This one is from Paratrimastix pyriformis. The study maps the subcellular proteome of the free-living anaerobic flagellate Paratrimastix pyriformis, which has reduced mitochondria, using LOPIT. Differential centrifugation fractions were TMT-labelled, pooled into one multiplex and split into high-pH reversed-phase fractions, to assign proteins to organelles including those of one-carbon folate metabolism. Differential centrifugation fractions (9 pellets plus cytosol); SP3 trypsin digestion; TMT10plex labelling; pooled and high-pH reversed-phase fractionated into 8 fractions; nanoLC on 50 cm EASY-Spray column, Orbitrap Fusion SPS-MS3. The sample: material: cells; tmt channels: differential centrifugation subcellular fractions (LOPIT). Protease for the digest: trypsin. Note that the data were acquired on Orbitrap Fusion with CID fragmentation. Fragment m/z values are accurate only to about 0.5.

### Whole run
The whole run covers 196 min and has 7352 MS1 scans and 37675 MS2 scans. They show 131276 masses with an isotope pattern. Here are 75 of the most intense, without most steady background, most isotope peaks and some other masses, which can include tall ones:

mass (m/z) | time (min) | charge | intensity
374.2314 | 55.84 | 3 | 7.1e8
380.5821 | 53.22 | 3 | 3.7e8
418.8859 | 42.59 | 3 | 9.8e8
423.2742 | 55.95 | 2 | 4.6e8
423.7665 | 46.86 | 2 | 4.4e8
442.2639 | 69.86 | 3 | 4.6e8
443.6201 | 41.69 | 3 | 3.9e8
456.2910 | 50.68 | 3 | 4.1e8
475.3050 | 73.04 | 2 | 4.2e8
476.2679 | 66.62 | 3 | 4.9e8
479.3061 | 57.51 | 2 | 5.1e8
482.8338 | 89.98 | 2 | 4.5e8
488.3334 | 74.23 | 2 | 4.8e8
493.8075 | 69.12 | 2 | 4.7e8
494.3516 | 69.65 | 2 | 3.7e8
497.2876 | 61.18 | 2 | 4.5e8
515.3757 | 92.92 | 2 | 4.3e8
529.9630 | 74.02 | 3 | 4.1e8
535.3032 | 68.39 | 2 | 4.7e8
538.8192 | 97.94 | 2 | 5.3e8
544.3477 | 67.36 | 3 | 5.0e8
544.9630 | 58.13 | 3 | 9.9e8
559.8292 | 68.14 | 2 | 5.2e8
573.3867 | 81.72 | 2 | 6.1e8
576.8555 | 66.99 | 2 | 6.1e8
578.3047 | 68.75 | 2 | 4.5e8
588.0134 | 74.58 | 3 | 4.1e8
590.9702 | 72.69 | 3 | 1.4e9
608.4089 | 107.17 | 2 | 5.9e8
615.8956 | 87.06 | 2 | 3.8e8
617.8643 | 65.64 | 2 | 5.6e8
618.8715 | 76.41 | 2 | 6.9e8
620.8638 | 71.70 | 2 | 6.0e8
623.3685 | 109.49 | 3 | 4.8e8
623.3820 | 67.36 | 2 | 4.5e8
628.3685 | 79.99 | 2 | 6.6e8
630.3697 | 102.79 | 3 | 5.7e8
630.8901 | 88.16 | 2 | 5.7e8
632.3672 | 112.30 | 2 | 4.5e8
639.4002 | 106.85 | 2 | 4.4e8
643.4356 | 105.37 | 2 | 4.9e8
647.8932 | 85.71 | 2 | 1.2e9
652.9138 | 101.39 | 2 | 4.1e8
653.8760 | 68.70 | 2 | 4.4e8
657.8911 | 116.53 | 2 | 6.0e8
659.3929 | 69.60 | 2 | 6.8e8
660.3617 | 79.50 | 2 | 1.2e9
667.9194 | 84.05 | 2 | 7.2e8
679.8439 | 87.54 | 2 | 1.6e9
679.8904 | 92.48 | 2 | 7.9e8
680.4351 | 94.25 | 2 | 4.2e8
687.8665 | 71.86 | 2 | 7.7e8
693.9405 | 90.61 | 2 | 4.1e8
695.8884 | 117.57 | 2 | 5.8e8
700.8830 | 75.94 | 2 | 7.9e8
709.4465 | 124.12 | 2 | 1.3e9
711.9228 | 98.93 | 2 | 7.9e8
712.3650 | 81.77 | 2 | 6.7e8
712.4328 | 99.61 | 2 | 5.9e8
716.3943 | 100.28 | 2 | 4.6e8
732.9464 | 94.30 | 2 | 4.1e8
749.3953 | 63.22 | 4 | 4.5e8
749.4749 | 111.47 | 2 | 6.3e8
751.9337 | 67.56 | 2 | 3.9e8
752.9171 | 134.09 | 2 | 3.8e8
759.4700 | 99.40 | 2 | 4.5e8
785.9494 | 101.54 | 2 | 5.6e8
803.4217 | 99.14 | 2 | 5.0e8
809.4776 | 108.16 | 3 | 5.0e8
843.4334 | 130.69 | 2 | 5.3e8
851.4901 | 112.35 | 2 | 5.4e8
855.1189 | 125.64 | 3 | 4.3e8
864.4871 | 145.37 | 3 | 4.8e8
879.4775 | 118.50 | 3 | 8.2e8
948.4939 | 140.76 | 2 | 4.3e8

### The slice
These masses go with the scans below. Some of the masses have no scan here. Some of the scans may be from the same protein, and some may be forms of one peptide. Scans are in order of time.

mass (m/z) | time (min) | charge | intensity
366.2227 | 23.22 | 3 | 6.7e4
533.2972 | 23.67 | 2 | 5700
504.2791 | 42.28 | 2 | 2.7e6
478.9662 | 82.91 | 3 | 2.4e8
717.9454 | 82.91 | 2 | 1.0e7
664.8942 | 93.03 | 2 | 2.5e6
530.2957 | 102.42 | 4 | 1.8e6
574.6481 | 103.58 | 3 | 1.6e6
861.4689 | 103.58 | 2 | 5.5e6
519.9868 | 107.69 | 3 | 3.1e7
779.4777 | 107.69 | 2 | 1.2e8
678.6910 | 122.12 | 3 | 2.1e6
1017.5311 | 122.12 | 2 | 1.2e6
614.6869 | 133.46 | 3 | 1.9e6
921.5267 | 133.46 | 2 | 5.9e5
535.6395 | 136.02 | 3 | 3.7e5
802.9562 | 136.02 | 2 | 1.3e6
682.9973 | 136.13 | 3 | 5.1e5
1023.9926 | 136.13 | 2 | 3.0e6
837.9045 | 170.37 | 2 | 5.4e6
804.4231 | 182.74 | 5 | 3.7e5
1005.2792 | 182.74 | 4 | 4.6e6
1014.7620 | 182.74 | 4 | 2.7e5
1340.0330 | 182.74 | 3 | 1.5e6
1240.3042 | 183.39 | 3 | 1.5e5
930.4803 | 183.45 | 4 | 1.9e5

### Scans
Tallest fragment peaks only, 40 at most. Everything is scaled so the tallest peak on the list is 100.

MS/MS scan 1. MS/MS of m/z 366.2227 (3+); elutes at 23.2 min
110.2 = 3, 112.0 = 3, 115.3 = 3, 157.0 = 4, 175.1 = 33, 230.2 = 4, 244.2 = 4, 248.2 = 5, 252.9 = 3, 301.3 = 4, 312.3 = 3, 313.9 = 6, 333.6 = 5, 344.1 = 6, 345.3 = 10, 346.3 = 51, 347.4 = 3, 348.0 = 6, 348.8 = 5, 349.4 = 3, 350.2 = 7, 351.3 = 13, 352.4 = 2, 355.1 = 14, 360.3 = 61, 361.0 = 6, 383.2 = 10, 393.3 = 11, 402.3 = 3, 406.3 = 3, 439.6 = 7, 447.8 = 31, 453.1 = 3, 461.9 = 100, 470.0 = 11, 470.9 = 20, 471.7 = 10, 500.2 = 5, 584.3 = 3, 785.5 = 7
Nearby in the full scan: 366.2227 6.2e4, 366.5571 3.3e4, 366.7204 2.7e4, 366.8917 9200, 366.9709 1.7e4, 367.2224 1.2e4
Plausible peptides:
  [TMT6plex]-RTNLAHR, 75%
Protein: Serine/threonine-protein kinase ppk5 (PAPYR_9378, A0ABQ8U8J0), if the peptide is right
Peak labels:
110.2  imm H
175.1  y1
244.2  b2^2+
301.3  b3^2+
312.3  y2
360.3  precursor-H2O^3+
383.2  y3
393.3  b5^2+
461.9  b6^2+
584.3  b3-NH3
785.5  b5

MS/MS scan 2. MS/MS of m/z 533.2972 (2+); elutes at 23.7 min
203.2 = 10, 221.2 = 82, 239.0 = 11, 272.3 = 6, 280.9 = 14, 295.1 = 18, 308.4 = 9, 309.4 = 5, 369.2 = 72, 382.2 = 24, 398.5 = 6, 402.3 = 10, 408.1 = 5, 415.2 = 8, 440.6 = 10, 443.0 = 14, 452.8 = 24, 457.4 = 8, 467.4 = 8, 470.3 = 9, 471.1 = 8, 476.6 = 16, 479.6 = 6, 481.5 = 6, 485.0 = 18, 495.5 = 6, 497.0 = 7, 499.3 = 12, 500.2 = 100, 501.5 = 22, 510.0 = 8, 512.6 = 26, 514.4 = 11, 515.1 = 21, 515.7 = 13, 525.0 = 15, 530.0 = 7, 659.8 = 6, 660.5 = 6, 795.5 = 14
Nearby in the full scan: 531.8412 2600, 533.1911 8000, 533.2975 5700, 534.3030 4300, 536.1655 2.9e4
Plausible peptides: unidentified

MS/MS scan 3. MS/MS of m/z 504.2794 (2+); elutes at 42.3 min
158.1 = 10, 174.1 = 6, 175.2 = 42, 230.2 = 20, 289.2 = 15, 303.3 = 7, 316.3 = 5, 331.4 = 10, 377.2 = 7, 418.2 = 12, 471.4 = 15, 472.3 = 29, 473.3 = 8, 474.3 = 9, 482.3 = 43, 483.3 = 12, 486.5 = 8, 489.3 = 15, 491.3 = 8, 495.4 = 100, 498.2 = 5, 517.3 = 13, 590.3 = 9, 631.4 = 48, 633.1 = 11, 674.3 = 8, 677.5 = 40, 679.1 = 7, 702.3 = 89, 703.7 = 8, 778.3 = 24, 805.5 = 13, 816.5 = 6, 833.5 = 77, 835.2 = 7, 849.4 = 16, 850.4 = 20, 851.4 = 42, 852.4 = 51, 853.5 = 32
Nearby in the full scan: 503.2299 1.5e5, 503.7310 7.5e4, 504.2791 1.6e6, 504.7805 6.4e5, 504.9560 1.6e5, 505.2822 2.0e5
Plausible peptides:
  [TMT6plex]-TSVNAMR, 99%
Protein: Iron-sulfur cluster assembly ATPase SufC (PAPYR_9323, A0ABQ8UCB6)
Peak labels:
158.1  y1-NH3
175.2  y1
289.2  y2-NH3
303.3  a1
331.4  b1
377.2  y3
418.2  b2
474.3  y4-NH3
489.3  a3
491.3  y4
495.4  precursor-H2O^2+
517.3  b3
590.3  y5
631.4  b4
677.5  y6
702.3  b5
805.5  a6
816.5  b6-NH3
833.5  b6

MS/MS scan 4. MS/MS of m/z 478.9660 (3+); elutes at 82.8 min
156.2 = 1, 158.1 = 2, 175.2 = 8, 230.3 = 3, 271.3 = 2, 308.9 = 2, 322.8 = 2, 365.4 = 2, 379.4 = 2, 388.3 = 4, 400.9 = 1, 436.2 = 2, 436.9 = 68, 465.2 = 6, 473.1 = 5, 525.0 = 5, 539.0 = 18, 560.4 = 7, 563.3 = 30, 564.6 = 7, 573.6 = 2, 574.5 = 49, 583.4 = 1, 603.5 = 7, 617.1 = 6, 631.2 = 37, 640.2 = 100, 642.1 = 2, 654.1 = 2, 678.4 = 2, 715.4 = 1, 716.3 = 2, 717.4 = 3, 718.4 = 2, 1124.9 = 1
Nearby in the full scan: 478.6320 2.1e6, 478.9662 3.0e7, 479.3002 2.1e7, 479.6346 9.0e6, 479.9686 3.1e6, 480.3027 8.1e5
Plausible peptides:
  [TMT6plex]-GK[TMT6plex]LDGFALR, 99%
Protein: Glyceraldehyde-3-phosphate dehydrogenase (GAPDH3, A0SNX1)
Peak labels:
158.1  y1-NH3
175.2  y1
322.8  b2^2+
379.4  b3^2+
436.9  b4^2+
465.2  b5^2+
473.1  precursor-H2O^3+
539.0  b6^2+
563.3  y5
574.5  b7^2+
631.2  b8^2+
678.4  y6

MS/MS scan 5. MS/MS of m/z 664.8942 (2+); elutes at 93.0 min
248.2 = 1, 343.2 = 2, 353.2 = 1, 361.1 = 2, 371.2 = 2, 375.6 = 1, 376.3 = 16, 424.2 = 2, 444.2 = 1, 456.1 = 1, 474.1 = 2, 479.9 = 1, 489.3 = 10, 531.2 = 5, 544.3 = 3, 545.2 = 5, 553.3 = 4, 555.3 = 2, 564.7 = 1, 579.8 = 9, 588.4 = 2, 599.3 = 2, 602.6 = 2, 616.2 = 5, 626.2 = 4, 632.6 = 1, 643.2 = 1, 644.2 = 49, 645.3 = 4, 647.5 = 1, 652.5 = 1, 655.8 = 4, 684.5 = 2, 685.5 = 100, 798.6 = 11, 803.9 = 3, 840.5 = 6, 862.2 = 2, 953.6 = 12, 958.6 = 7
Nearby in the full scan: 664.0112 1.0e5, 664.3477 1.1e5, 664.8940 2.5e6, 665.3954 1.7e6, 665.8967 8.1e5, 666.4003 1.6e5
Plausible peptides:
  AVAEC[Carbamidomethyl]LPVLK[TMT6plex], 99%
Protein: Glyceraldehyde-3-phosphate dehydrogenase (GAPDH3, A0SNX1)
Peak labels:
343.2  a4
376.3  y1
489.3  y2
531.2  b5
544.3  y7^2+
579.8  y8^2+
616.2  a6
644.2  b6
645.3  b6 iso1
655.8  precursor-H2O^2+
685.5  y4
798.6  y5
840.5  b8
953.6  b9
958.6  y6

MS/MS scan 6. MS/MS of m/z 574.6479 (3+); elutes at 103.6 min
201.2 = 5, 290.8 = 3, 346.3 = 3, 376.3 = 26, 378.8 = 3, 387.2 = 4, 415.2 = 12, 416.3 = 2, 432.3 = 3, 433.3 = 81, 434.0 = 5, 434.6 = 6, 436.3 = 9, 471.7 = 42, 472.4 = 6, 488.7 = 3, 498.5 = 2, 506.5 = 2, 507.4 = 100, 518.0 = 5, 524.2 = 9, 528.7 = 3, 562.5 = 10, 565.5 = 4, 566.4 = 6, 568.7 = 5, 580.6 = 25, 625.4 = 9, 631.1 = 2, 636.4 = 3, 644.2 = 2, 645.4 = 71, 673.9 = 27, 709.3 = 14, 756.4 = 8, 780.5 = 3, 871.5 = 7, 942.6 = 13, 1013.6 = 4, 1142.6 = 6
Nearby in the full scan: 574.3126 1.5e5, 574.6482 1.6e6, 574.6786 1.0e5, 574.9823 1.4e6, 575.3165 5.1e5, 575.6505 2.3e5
Plausible peptides:
  [TMT6plex]-GQPIMDAAEFGK[TMT6plex], 99%
Protein: Iron-sulfur cluster assembly ATPase SufC (PAPYR_9323, A0ABQ8UCB6)
Peak labels:
290.8  y3^2+
376.3  y1
415.2  b2
433.3  y2
436.3  b6^2+
471.7  b7^2+
498.5  b8-H2O^2+
507.4  b8^2+
562.5  y3-H2O
580.6  y3
625.4  b4
636.4  b10-H2O^2+
645.4  b10^2+
673.9  b11^2+
709.3  y4
756.4  b5
780.5  y5
871.5  b6
942.6  b7
1013.6  b8
1142.6  b9

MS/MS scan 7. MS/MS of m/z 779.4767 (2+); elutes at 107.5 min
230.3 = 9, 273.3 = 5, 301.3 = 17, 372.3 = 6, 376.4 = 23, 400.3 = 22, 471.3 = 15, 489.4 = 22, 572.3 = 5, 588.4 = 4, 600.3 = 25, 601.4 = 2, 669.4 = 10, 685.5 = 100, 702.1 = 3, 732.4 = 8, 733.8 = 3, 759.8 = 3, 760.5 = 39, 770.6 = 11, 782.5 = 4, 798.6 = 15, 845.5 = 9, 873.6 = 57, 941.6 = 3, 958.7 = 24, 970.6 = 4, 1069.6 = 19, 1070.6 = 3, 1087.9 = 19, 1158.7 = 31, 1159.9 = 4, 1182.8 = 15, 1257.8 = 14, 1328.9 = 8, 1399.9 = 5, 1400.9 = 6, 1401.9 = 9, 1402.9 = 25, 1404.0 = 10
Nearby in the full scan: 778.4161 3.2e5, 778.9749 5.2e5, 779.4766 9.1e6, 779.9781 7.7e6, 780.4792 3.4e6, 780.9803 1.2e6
Compared with scan 5, this peptide measures about 229.17 Da heavier. Shared peaks include scan 5's y1, y2, y4, y5 and y6. Shifted by that mass: that scan's b5 to 760.5, b6 to 873.6, b8 to 1069.6, b9 to 1182.8.
Plausible peptides:
  [TMT6plex]-AVAEC[Carbamidomethyl]LPVLK[TMT6plex], 99%
Protein: Glyceraldehyde-3-phosphate dehydrogenase (GAPDH3, A0SNX1)
Peak labels:
273.3  a1
301.3  b1
372.3  a2
376.4  y1
400.3  b2
471.3  b3
489.4  y2
572.3  a4
588.4  y3
600.3  b4
601.4  b4 iso1
685.5  y4
732.4  a5
760.5  b5
770.6  precursor-H2O^2+
798.6  y5
845.5  a6
873.6  b6
941.6  y6-NH3
958.7  y6
970.6  b7
1069.6  b8
1158.7  y8
1182.8  b9
1257.8  y9

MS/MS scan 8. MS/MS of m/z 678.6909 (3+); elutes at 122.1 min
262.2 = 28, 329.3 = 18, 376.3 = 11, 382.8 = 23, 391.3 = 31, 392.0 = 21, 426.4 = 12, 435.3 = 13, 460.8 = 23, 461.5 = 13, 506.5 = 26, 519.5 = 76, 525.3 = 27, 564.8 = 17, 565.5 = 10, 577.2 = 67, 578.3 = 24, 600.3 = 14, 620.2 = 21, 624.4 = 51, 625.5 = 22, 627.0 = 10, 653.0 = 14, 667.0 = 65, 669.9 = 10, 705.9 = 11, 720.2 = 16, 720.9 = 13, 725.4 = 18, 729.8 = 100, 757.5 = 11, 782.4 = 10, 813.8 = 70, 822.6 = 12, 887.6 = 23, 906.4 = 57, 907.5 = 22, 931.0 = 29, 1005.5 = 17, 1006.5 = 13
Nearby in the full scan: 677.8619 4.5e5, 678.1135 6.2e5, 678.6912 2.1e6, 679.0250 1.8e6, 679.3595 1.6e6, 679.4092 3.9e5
Plausible peptides:
  [TMT6plex]-VPVVTGSC[Carbamidomethyl]VDLTWESR, 99%
Protein: Glyceraldehyde-3-phosphate dehydrogenase (GAPDH3, A0SNX1)
Peak labels:
262.2  y2
329.3  b1
391.3  y3
506.5  b8-H2O^2+
525.3  b3
564.8  b9^2+
577.2  y4
578.3  y4 iso1
624.4  b4
625.5  b4 iso1
627.0  y10^2+
669.9  b11-H2O^2+
705.9  y12^2+
725.4  b5
729.8  b12^2+
782.4  b6
822.6  b13^2+
906.4  y7
907.5  y7 iso1
1005.5  y8
1006.5  y8 iso1

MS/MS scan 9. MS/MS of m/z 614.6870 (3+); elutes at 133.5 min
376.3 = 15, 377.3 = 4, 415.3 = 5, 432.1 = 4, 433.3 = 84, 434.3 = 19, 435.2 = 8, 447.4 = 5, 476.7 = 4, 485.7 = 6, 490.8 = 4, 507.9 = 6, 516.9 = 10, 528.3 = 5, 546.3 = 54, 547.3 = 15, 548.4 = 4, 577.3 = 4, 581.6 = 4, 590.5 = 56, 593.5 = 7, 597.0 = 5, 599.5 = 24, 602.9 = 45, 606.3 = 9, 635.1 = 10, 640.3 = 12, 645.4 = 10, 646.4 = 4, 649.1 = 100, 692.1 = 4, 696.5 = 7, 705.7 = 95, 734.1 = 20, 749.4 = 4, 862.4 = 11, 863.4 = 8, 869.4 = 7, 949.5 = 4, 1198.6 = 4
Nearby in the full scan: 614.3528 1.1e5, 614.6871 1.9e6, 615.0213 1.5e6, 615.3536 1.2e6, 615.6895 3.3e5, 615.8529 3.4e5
Plausible peptides:
  [TMT6plex]-SIFDGLSTM[Oxidation]VIGK[TMT6plex], 99%
Protein: Glyceraldehyde-3-phosphate dehydrogenase (GAPDH3, A0SNX1)
Peak labels:
376.3  y1
377.3  y1 iso1
415.3  y2-H2O
433.3  y2
434.3  y2 iso1
447.4  y6^2+
490.8  y7^2+
516.9  b8-H2O^2+
528.3  y3-H2O
546.3  y3
577.3  b3
590.5  b9-H2O^2+
599.5  b9^2+
640.3  b10-H2O^2+ or b10-NH3^2+
645.4  y4
646.4  y4 iso1
649.1  b10^2+
696.5  b11-H2O^2+
705.7  b11^2+
734.1  b12^2+
749.4  b5
862.4  b6
863.4  b6 iso1
949.5  b7

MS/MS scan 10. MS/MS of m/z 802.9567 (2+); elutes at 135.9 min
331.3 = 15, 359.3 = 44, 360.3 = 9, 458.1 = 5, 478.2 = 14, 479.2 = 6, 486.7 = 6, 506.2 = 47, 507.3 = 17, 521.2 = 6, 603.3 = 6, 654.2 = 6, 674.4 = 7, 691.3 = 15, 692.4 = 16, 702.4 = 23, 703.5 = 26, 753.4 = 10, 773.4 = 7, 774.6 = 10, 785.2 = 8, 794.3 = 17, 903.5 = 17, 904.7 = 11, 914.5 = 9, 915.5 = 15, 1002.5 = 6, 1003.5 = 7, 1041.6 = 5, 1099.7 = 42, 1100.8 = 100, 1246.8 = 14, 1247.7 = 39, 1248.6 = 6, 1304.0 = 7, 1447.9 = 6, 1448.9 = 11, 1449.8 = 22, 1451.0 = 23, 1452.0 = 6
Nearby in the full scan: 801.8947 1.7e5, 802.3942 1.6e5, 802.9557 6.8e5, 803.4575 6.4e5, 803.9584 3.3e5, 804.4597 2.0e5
Plausible peptides:
  [TMT6plex]-EFPVVIGSMIAGR, 90%
Protein: Serine/threonine-protein kinase ppk5 (PAPYR_9378, A0ABQ8U8J0)
Peak labels:
331.3  a1
359.3  b1
360.3  b1 iso1
478.2  a2
506.2  b2
507.3  b2 iso1
603.3  b3
691.3  y7
702.4  b4
773.4  a5
903.5  y9
904.7  y9 iso1
914.5  b6
1002.5  y10
1041.6  b8-NH3
1099.7  y11
1246.8  y12

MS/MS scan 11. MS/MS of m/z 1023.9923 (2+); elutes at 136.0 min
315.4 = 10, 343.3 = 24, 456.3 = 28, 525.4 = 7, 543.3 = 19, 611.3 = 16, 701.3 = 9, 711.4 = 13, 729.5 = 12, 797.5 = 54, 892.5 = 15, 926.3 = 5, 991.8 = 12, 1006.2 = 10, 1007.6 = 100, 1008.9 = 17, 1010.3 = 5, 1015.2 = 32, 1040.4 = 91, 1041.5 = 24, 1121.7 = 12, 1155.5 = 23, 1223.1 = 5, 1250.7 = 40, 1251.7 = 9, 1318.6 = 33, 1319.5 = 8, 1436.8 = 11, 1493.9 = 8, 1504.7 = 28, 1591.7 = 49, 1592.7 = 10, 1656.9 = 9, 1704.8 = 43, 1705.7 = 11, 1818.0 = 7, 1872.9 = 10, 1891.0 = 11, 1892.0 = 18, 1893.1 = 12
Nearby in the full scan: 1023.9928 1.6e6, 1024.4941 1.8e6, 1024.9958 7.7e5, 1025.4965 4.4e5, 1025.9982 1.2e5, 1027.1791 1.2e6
Plausible peptides:
  [TMT6plex]-ILSWYDNEWGYSER, 99%
Protein: Glyceraldehyde-3-phosphate dehydrogenase (GAPDH3, A0SNX1)
Peak labels:
315.4  a1
343.3  b1
456.3  b2
525.4  b3-H2O
543.3  b3
611.3  y5
711.4  b4-H2O
729.5  b4
797.5  y6
892.5  b5
926.3  y7
1007.6  b6
1015.2  precursor-H2O^2+
1040.4  y8
1041.5  y8 iso1
1121.7  b7
1155.5  y9
1250.7  b8
1251.7  b8 iso1
1318.6  y10
1319.5  y10 iso1
1436.8  b9
1493.9  b10
1504.7  y11
1591.7  y12
1592.7  y12 iso1
1656.9  b11
1704.8  y13
1705.7  y13 iso1
1872.9  b13

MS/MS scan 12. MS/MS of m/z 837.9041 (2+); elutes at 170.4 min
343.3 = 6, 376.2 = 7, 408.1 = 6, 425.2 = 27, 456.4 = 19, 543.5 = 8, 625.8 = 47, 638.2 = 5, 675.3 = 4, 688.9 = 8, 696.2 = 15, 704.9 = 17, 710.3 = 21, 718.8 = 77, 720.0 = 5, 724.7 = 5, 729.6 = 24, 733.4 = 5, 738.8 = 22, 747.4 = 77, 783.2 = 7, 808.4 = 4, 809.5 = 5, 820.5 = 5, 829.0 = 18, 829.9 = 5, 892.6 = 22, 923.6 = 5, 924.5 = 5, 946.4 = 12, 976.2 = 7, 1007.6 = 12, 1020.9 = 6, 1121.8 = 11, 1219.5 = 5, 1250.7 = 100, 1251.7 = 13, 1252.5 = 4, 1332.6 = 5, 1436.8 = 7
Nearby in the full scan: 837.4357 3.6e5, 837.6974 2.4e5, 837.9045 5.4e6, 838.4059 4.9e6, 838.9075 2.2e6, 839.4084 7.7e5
Against scan 11, this peptide measures about 372.18 Da lighter. Shared peaks include scan 11's b2, b3, b4, b5, b6, b7, b8 and b9. Shifted by that mass: that scan's y6 to 425.2 (y3 here), y9 to 783.2 (y6 here), y10 to 946.4 (y7 here), y12 to 1219.5 (y9 here), y13 to 1332.6 (y10 here).
Plausible peptides:
  [TMT6plex]-ILSWYDNEWGY, 99%
Protein: Glyceraldehyde-3-phosphate dehydrogenase (GAPDH3, A0SNX1)
Peak labels:
343.3  b1
425.2  y3
456.4  b2
543.5  b3
729.6  b4
783.2  y6
829.0  precursor-H2O^2+
892.6  b5
946.4  y7
1007.6  b6
1121.8  b7
1219.5  y9
1250.7  b8
1251.7  b8 iso1
1332.6  y10
1436.8  b9

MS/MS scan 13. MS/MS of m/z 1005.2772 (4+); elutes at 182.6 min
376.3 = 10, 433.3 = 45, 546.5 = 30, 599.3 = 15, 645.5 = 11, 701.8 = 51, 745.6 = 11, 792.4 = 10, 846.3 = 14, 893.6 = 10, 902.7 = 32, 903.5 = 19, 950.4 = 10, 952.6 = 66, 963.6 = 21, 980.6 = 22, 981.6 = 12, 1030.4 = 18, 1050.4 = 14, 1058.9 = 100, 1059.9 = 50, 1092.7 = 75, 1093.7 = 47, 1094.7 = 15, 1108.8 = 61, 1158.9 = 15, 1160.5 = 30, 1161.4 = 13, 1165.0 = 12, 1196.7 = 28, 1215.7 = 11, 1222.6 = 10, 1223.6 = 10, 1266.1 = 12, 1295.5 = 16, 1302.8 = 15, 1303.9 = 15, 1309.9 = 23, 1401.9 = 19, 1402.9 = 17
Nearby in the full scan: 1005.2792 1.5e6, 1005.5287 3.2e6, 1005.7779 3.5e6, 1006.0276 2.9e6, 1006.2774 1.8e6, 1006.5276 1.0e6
Against scan 9, the neutral mass is about 2176.04 Da heavier. The peaks in common include scan 9's y1, y2, y3 and y4.
Plausible peptides:
  [TMT6plex]-GILDYTAEPIVSSDIVGC[Carbamidomethyl]QASSIFDGLSTM[Oxidation]VIGK[TMT6plex], 99%
Protein: Glyceraldehyde-3-phosphate dehydrogenase (GAPDH3, A0SNX1)
Peak labels:
376.3  y1
433.3  y2
546.5  y3
645.5  y4
792.4  y5
893.6  y6
902.7  b15^2+
963.6  b7
980.6  y7
981.6  y7 iso1
1030.4  y17^2+
1058.9  y18^2+
1092.7  b8
1093.7  y8
1094.7  y8 iso1
1160.5  b20^2+
1165.0  y20^2+
1266.1  y22^2+
1302.8  b10
1303.9  b23^2+
1401.9  b11
1402.9  b11 iso1

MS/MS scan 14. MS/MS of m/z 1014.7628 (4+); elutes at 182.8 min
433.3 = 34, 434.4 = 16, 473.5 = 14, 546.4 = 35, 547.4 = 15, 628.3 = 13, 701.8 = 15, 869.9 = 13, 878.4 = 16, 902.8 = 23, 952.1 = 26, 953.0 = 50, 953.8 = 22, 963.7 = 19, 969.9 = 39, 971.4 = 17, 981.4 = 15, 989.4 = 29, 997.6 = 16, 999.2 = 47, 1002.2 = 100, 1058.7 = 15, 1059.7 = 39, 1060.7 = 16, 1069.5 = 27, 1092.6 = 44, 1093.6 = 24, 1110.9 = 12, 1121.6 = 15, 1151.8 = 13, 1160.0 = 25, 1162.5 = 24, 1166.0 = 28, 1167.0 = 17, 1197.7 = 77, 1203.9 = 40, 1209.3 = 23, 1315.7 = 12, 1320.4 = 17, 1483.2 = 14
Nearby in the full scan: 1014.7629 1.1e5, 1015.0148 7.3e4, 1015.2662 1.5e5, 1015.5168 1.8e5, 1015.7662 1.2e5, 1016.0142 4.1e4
Plausible peptides:
  [TMT6plex]-GILDYTAEPIVSSDIVGC[Carbamidomethyl]QASSIFDGLSTM[Oxidation]VIGK[TMT6plex] + a calcium ion in place of two protons (+37.947 Da) (site open), 40%
Protein: Glyceraldehyde-3-phosphate dehydrogenase (GAPDH3, A0SNX1), if the peptide is right
Peak labels:
433.3  y2
546.4  y3
547.4  y3 iso1
628.3  b4
952.1  b16^2+
963.7  b7
1092.6  b8
1093.6  b8 iso1
1160.0  b20^2+
1203.9  b21^2+
1483.2  y26^2+

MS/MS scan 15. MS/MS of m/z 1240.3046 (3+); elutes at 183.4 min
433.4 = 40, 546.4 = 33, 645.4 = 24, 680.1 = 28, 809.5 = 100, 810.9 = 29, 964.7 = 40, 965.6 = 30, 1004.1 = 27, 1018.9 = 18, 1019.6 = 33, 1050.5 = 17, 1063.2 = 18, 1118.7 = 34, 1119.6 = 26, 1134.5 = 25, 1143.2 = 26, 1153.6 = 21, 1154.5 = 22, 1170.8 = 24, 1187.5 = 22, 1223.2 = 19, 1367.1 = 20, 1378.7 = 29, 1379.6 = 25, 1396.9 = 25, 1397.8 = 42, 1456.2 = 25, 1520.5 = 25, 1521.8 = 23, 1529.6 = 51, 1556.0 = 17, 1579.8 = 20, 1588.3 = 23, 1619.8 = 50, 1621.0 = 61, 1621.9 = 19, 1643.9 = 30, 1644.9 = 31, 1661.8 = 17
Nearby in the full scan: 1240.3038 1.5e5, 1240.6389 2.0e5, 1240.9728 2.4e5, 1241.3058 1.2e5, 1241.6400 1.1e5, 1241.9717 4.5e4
Against scan 13, this peptide measures about 299.19 Da lighter. Shared peaks include that scan's y2, y3 and y4.
Plausible peptides:
  [TMT6plex]-DYTAEPIVSSDIVGC[Carbamidomethyl]QASSIFDGLSTMVIGK[TMT6plex], 90%
Protein: Glyceraldehyde-3-phosphate dehydrogenase (GAPDH3, A0SNX1)
Peak labels:
433.4  y2
546.4  y3
645.4  y4
809.5  b5
964.7  y7
965.6  y7 iso1
1018.9  b17^2+
1019.6  b7
1050.5  y18^2+
1118.7  b8
1119.6  b8 iso1
1134.5  y9
1396.9  y11
1456.2  y26^2+
1520.5  y27^2+
1556.0  y28^2+
1579.8  y13-NH3
1619.8  b13
1621.0  b13 iso1
1643.9  b29^2+

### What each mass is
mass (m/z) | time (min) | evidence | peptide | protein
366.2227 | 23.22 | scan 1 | [TMT6plex]-RTNLAHR (uncertain) | Serine/threonine-protein kinase ppk5 (A0ABQ8U8J0), if the peptide is right
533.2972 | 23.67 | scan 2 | unlabelled | -
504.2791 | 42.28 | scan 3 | [TMT6plex]-TSVNAMR | Iron-sulfur cluster assembly ATPase SufC (A0ABQ8UCB6)
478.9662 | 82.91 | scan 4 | [TMT6plex]-GK[TMT6plex]LDGFALR | GAPDH3
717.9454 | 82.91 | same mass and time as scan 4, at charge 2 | [TMT6plex]-GK[TMT6plex]LDGFALR | GAPDH3
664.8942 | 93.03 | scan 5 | AVAEC[Carbamidomethyl]LPVLK[TMT6plex] | GAPDH3
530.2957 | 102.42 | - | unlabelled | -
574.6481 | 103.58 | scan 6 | [TMT6plex]-GQPIMDAAEFGK[TMT6plex] | Iron-sulfur cluster assembly ATPase SufC (A0ABQ8UCB6)
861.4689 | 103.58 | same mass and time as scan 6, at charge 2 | [TMT6plex]-GQPIMDAAEFGK[TMT6plex] | Iron-sulfur cluster assembly ATPase SufC (A0ABQ8UCB6)
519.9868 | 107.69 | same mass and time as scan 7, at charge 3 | [TMT6plex]-AVAEC[Carbamidomethyl]LPVLK[TMT6plex] | GAPDH3
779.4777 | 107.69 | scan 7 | [TMT6plex]-AVAEC[Carbamidomethyl]LPVLK[TMT6plex] | GAPDH3
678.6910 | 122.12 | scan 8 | [TMT6plex]-VPVVTGSC[Carbamidomethyl]VDLTWESR | GAPDH3
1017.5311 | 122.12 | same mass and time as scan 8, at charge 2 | [TMT6plex]-VPVVTGSC[Carbamidomethyl]VDLTWESR | GAPDH3
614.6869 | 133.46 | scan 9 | [TMT6plex]-SIFDGLSTM[Oxidation]VIGK[TMT6plex] | GAPDH3
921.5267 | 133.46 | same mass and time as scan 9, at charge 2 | [TMT6plex]-SIFDGLSTM[Oxidation]VIGK[TMT6plex] | GAPDH3
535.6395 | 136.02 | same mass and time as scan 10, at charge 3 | [TMT6plex]-EFPVVIGSMIAGR | Serine/threonine-protein kinase ppk5 (A0ABQ8U8J0)
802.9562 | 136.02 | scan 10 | [TMT6plex]-EFPVVIGSMIAGR | Serine/threonine-protein kinase ppk5 (A0ABQ8U8J0)
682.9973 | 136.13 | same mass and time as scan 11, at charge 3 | [TMT6plex]-ILSWYDNEWGYSER | GAPDH3
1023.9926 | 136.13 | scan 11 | [TMT6plex]-ILSWYDNEWGYSER | GAPDH3
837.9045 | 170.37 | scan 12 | [TMT6plex]-ILSWYDNEWGY | GAPDH3
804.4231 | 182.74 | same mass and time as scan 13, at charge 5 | [TMT6plex]-GILDYTAEPIVSSDIVGC[Carbamidomethyl]QASSIFDGLSTM[Oxidation]VIGK[TMT6plex] | GAPDH3
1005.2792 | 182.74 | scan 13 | [TMT6plex]-GILDYTAEPIVSSDIVGC[Carbamidomethyl]QASSIFDGLSTM[Oxidation]VIGK[TMT6plex] | GAPDH3
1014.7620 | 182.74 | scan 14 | [TMT6plex]-GILDYTAEPIVSSDIVGC[Carbamidomethyl]QASSIFDGLSTM[Oxidation]VIGK[TMT6plex] with a calcium ion in place of two protons (+37.947 Da); the site is not settled (only a guess) | GAPDH3, if the peptide is right
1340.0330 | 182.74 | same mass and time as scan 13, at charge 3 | [TMT6plex]-GILDYTAEPIVSSDIVGC[Carbamidomethyl]QASSIFDGLSTM[Oxidation]VIGK[TMT6plex] | GAPDH3
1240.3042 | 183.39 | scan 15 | [TMT6plex]-DYTAEPIVSSDIVGC[Carbamidomethyl]QASSIFDGLSTMVIGK[TMT6plex] | GAPDH3
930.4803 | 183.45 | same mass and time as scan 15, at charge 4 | [TMT6plex]-DYTAEPIVSSDIVGC[Carbamidomethyl]QASSIFDGLSTMVIGK[TMT6plex] | GAPDH3

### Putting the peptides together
- Scans 3 and 6: 2 peptides of Iron-sulfur cluster assembly ATPase SufC (PAPYR_9323, A0ABQ8UCB6). These scans cover residues 110-116 and 120-131 of its 295 residues.
- Scans 4, 5, 7, 8, 9, 11, 12, 13 and 15: 8 peptides of Glyceraldehyde-3-phosphate dehydrogenase (GAPDH3, A0SNX1). These scans cover residues 230-264, 286-319 and 324-337 of its 351 residues. Scan 14 may belong here too.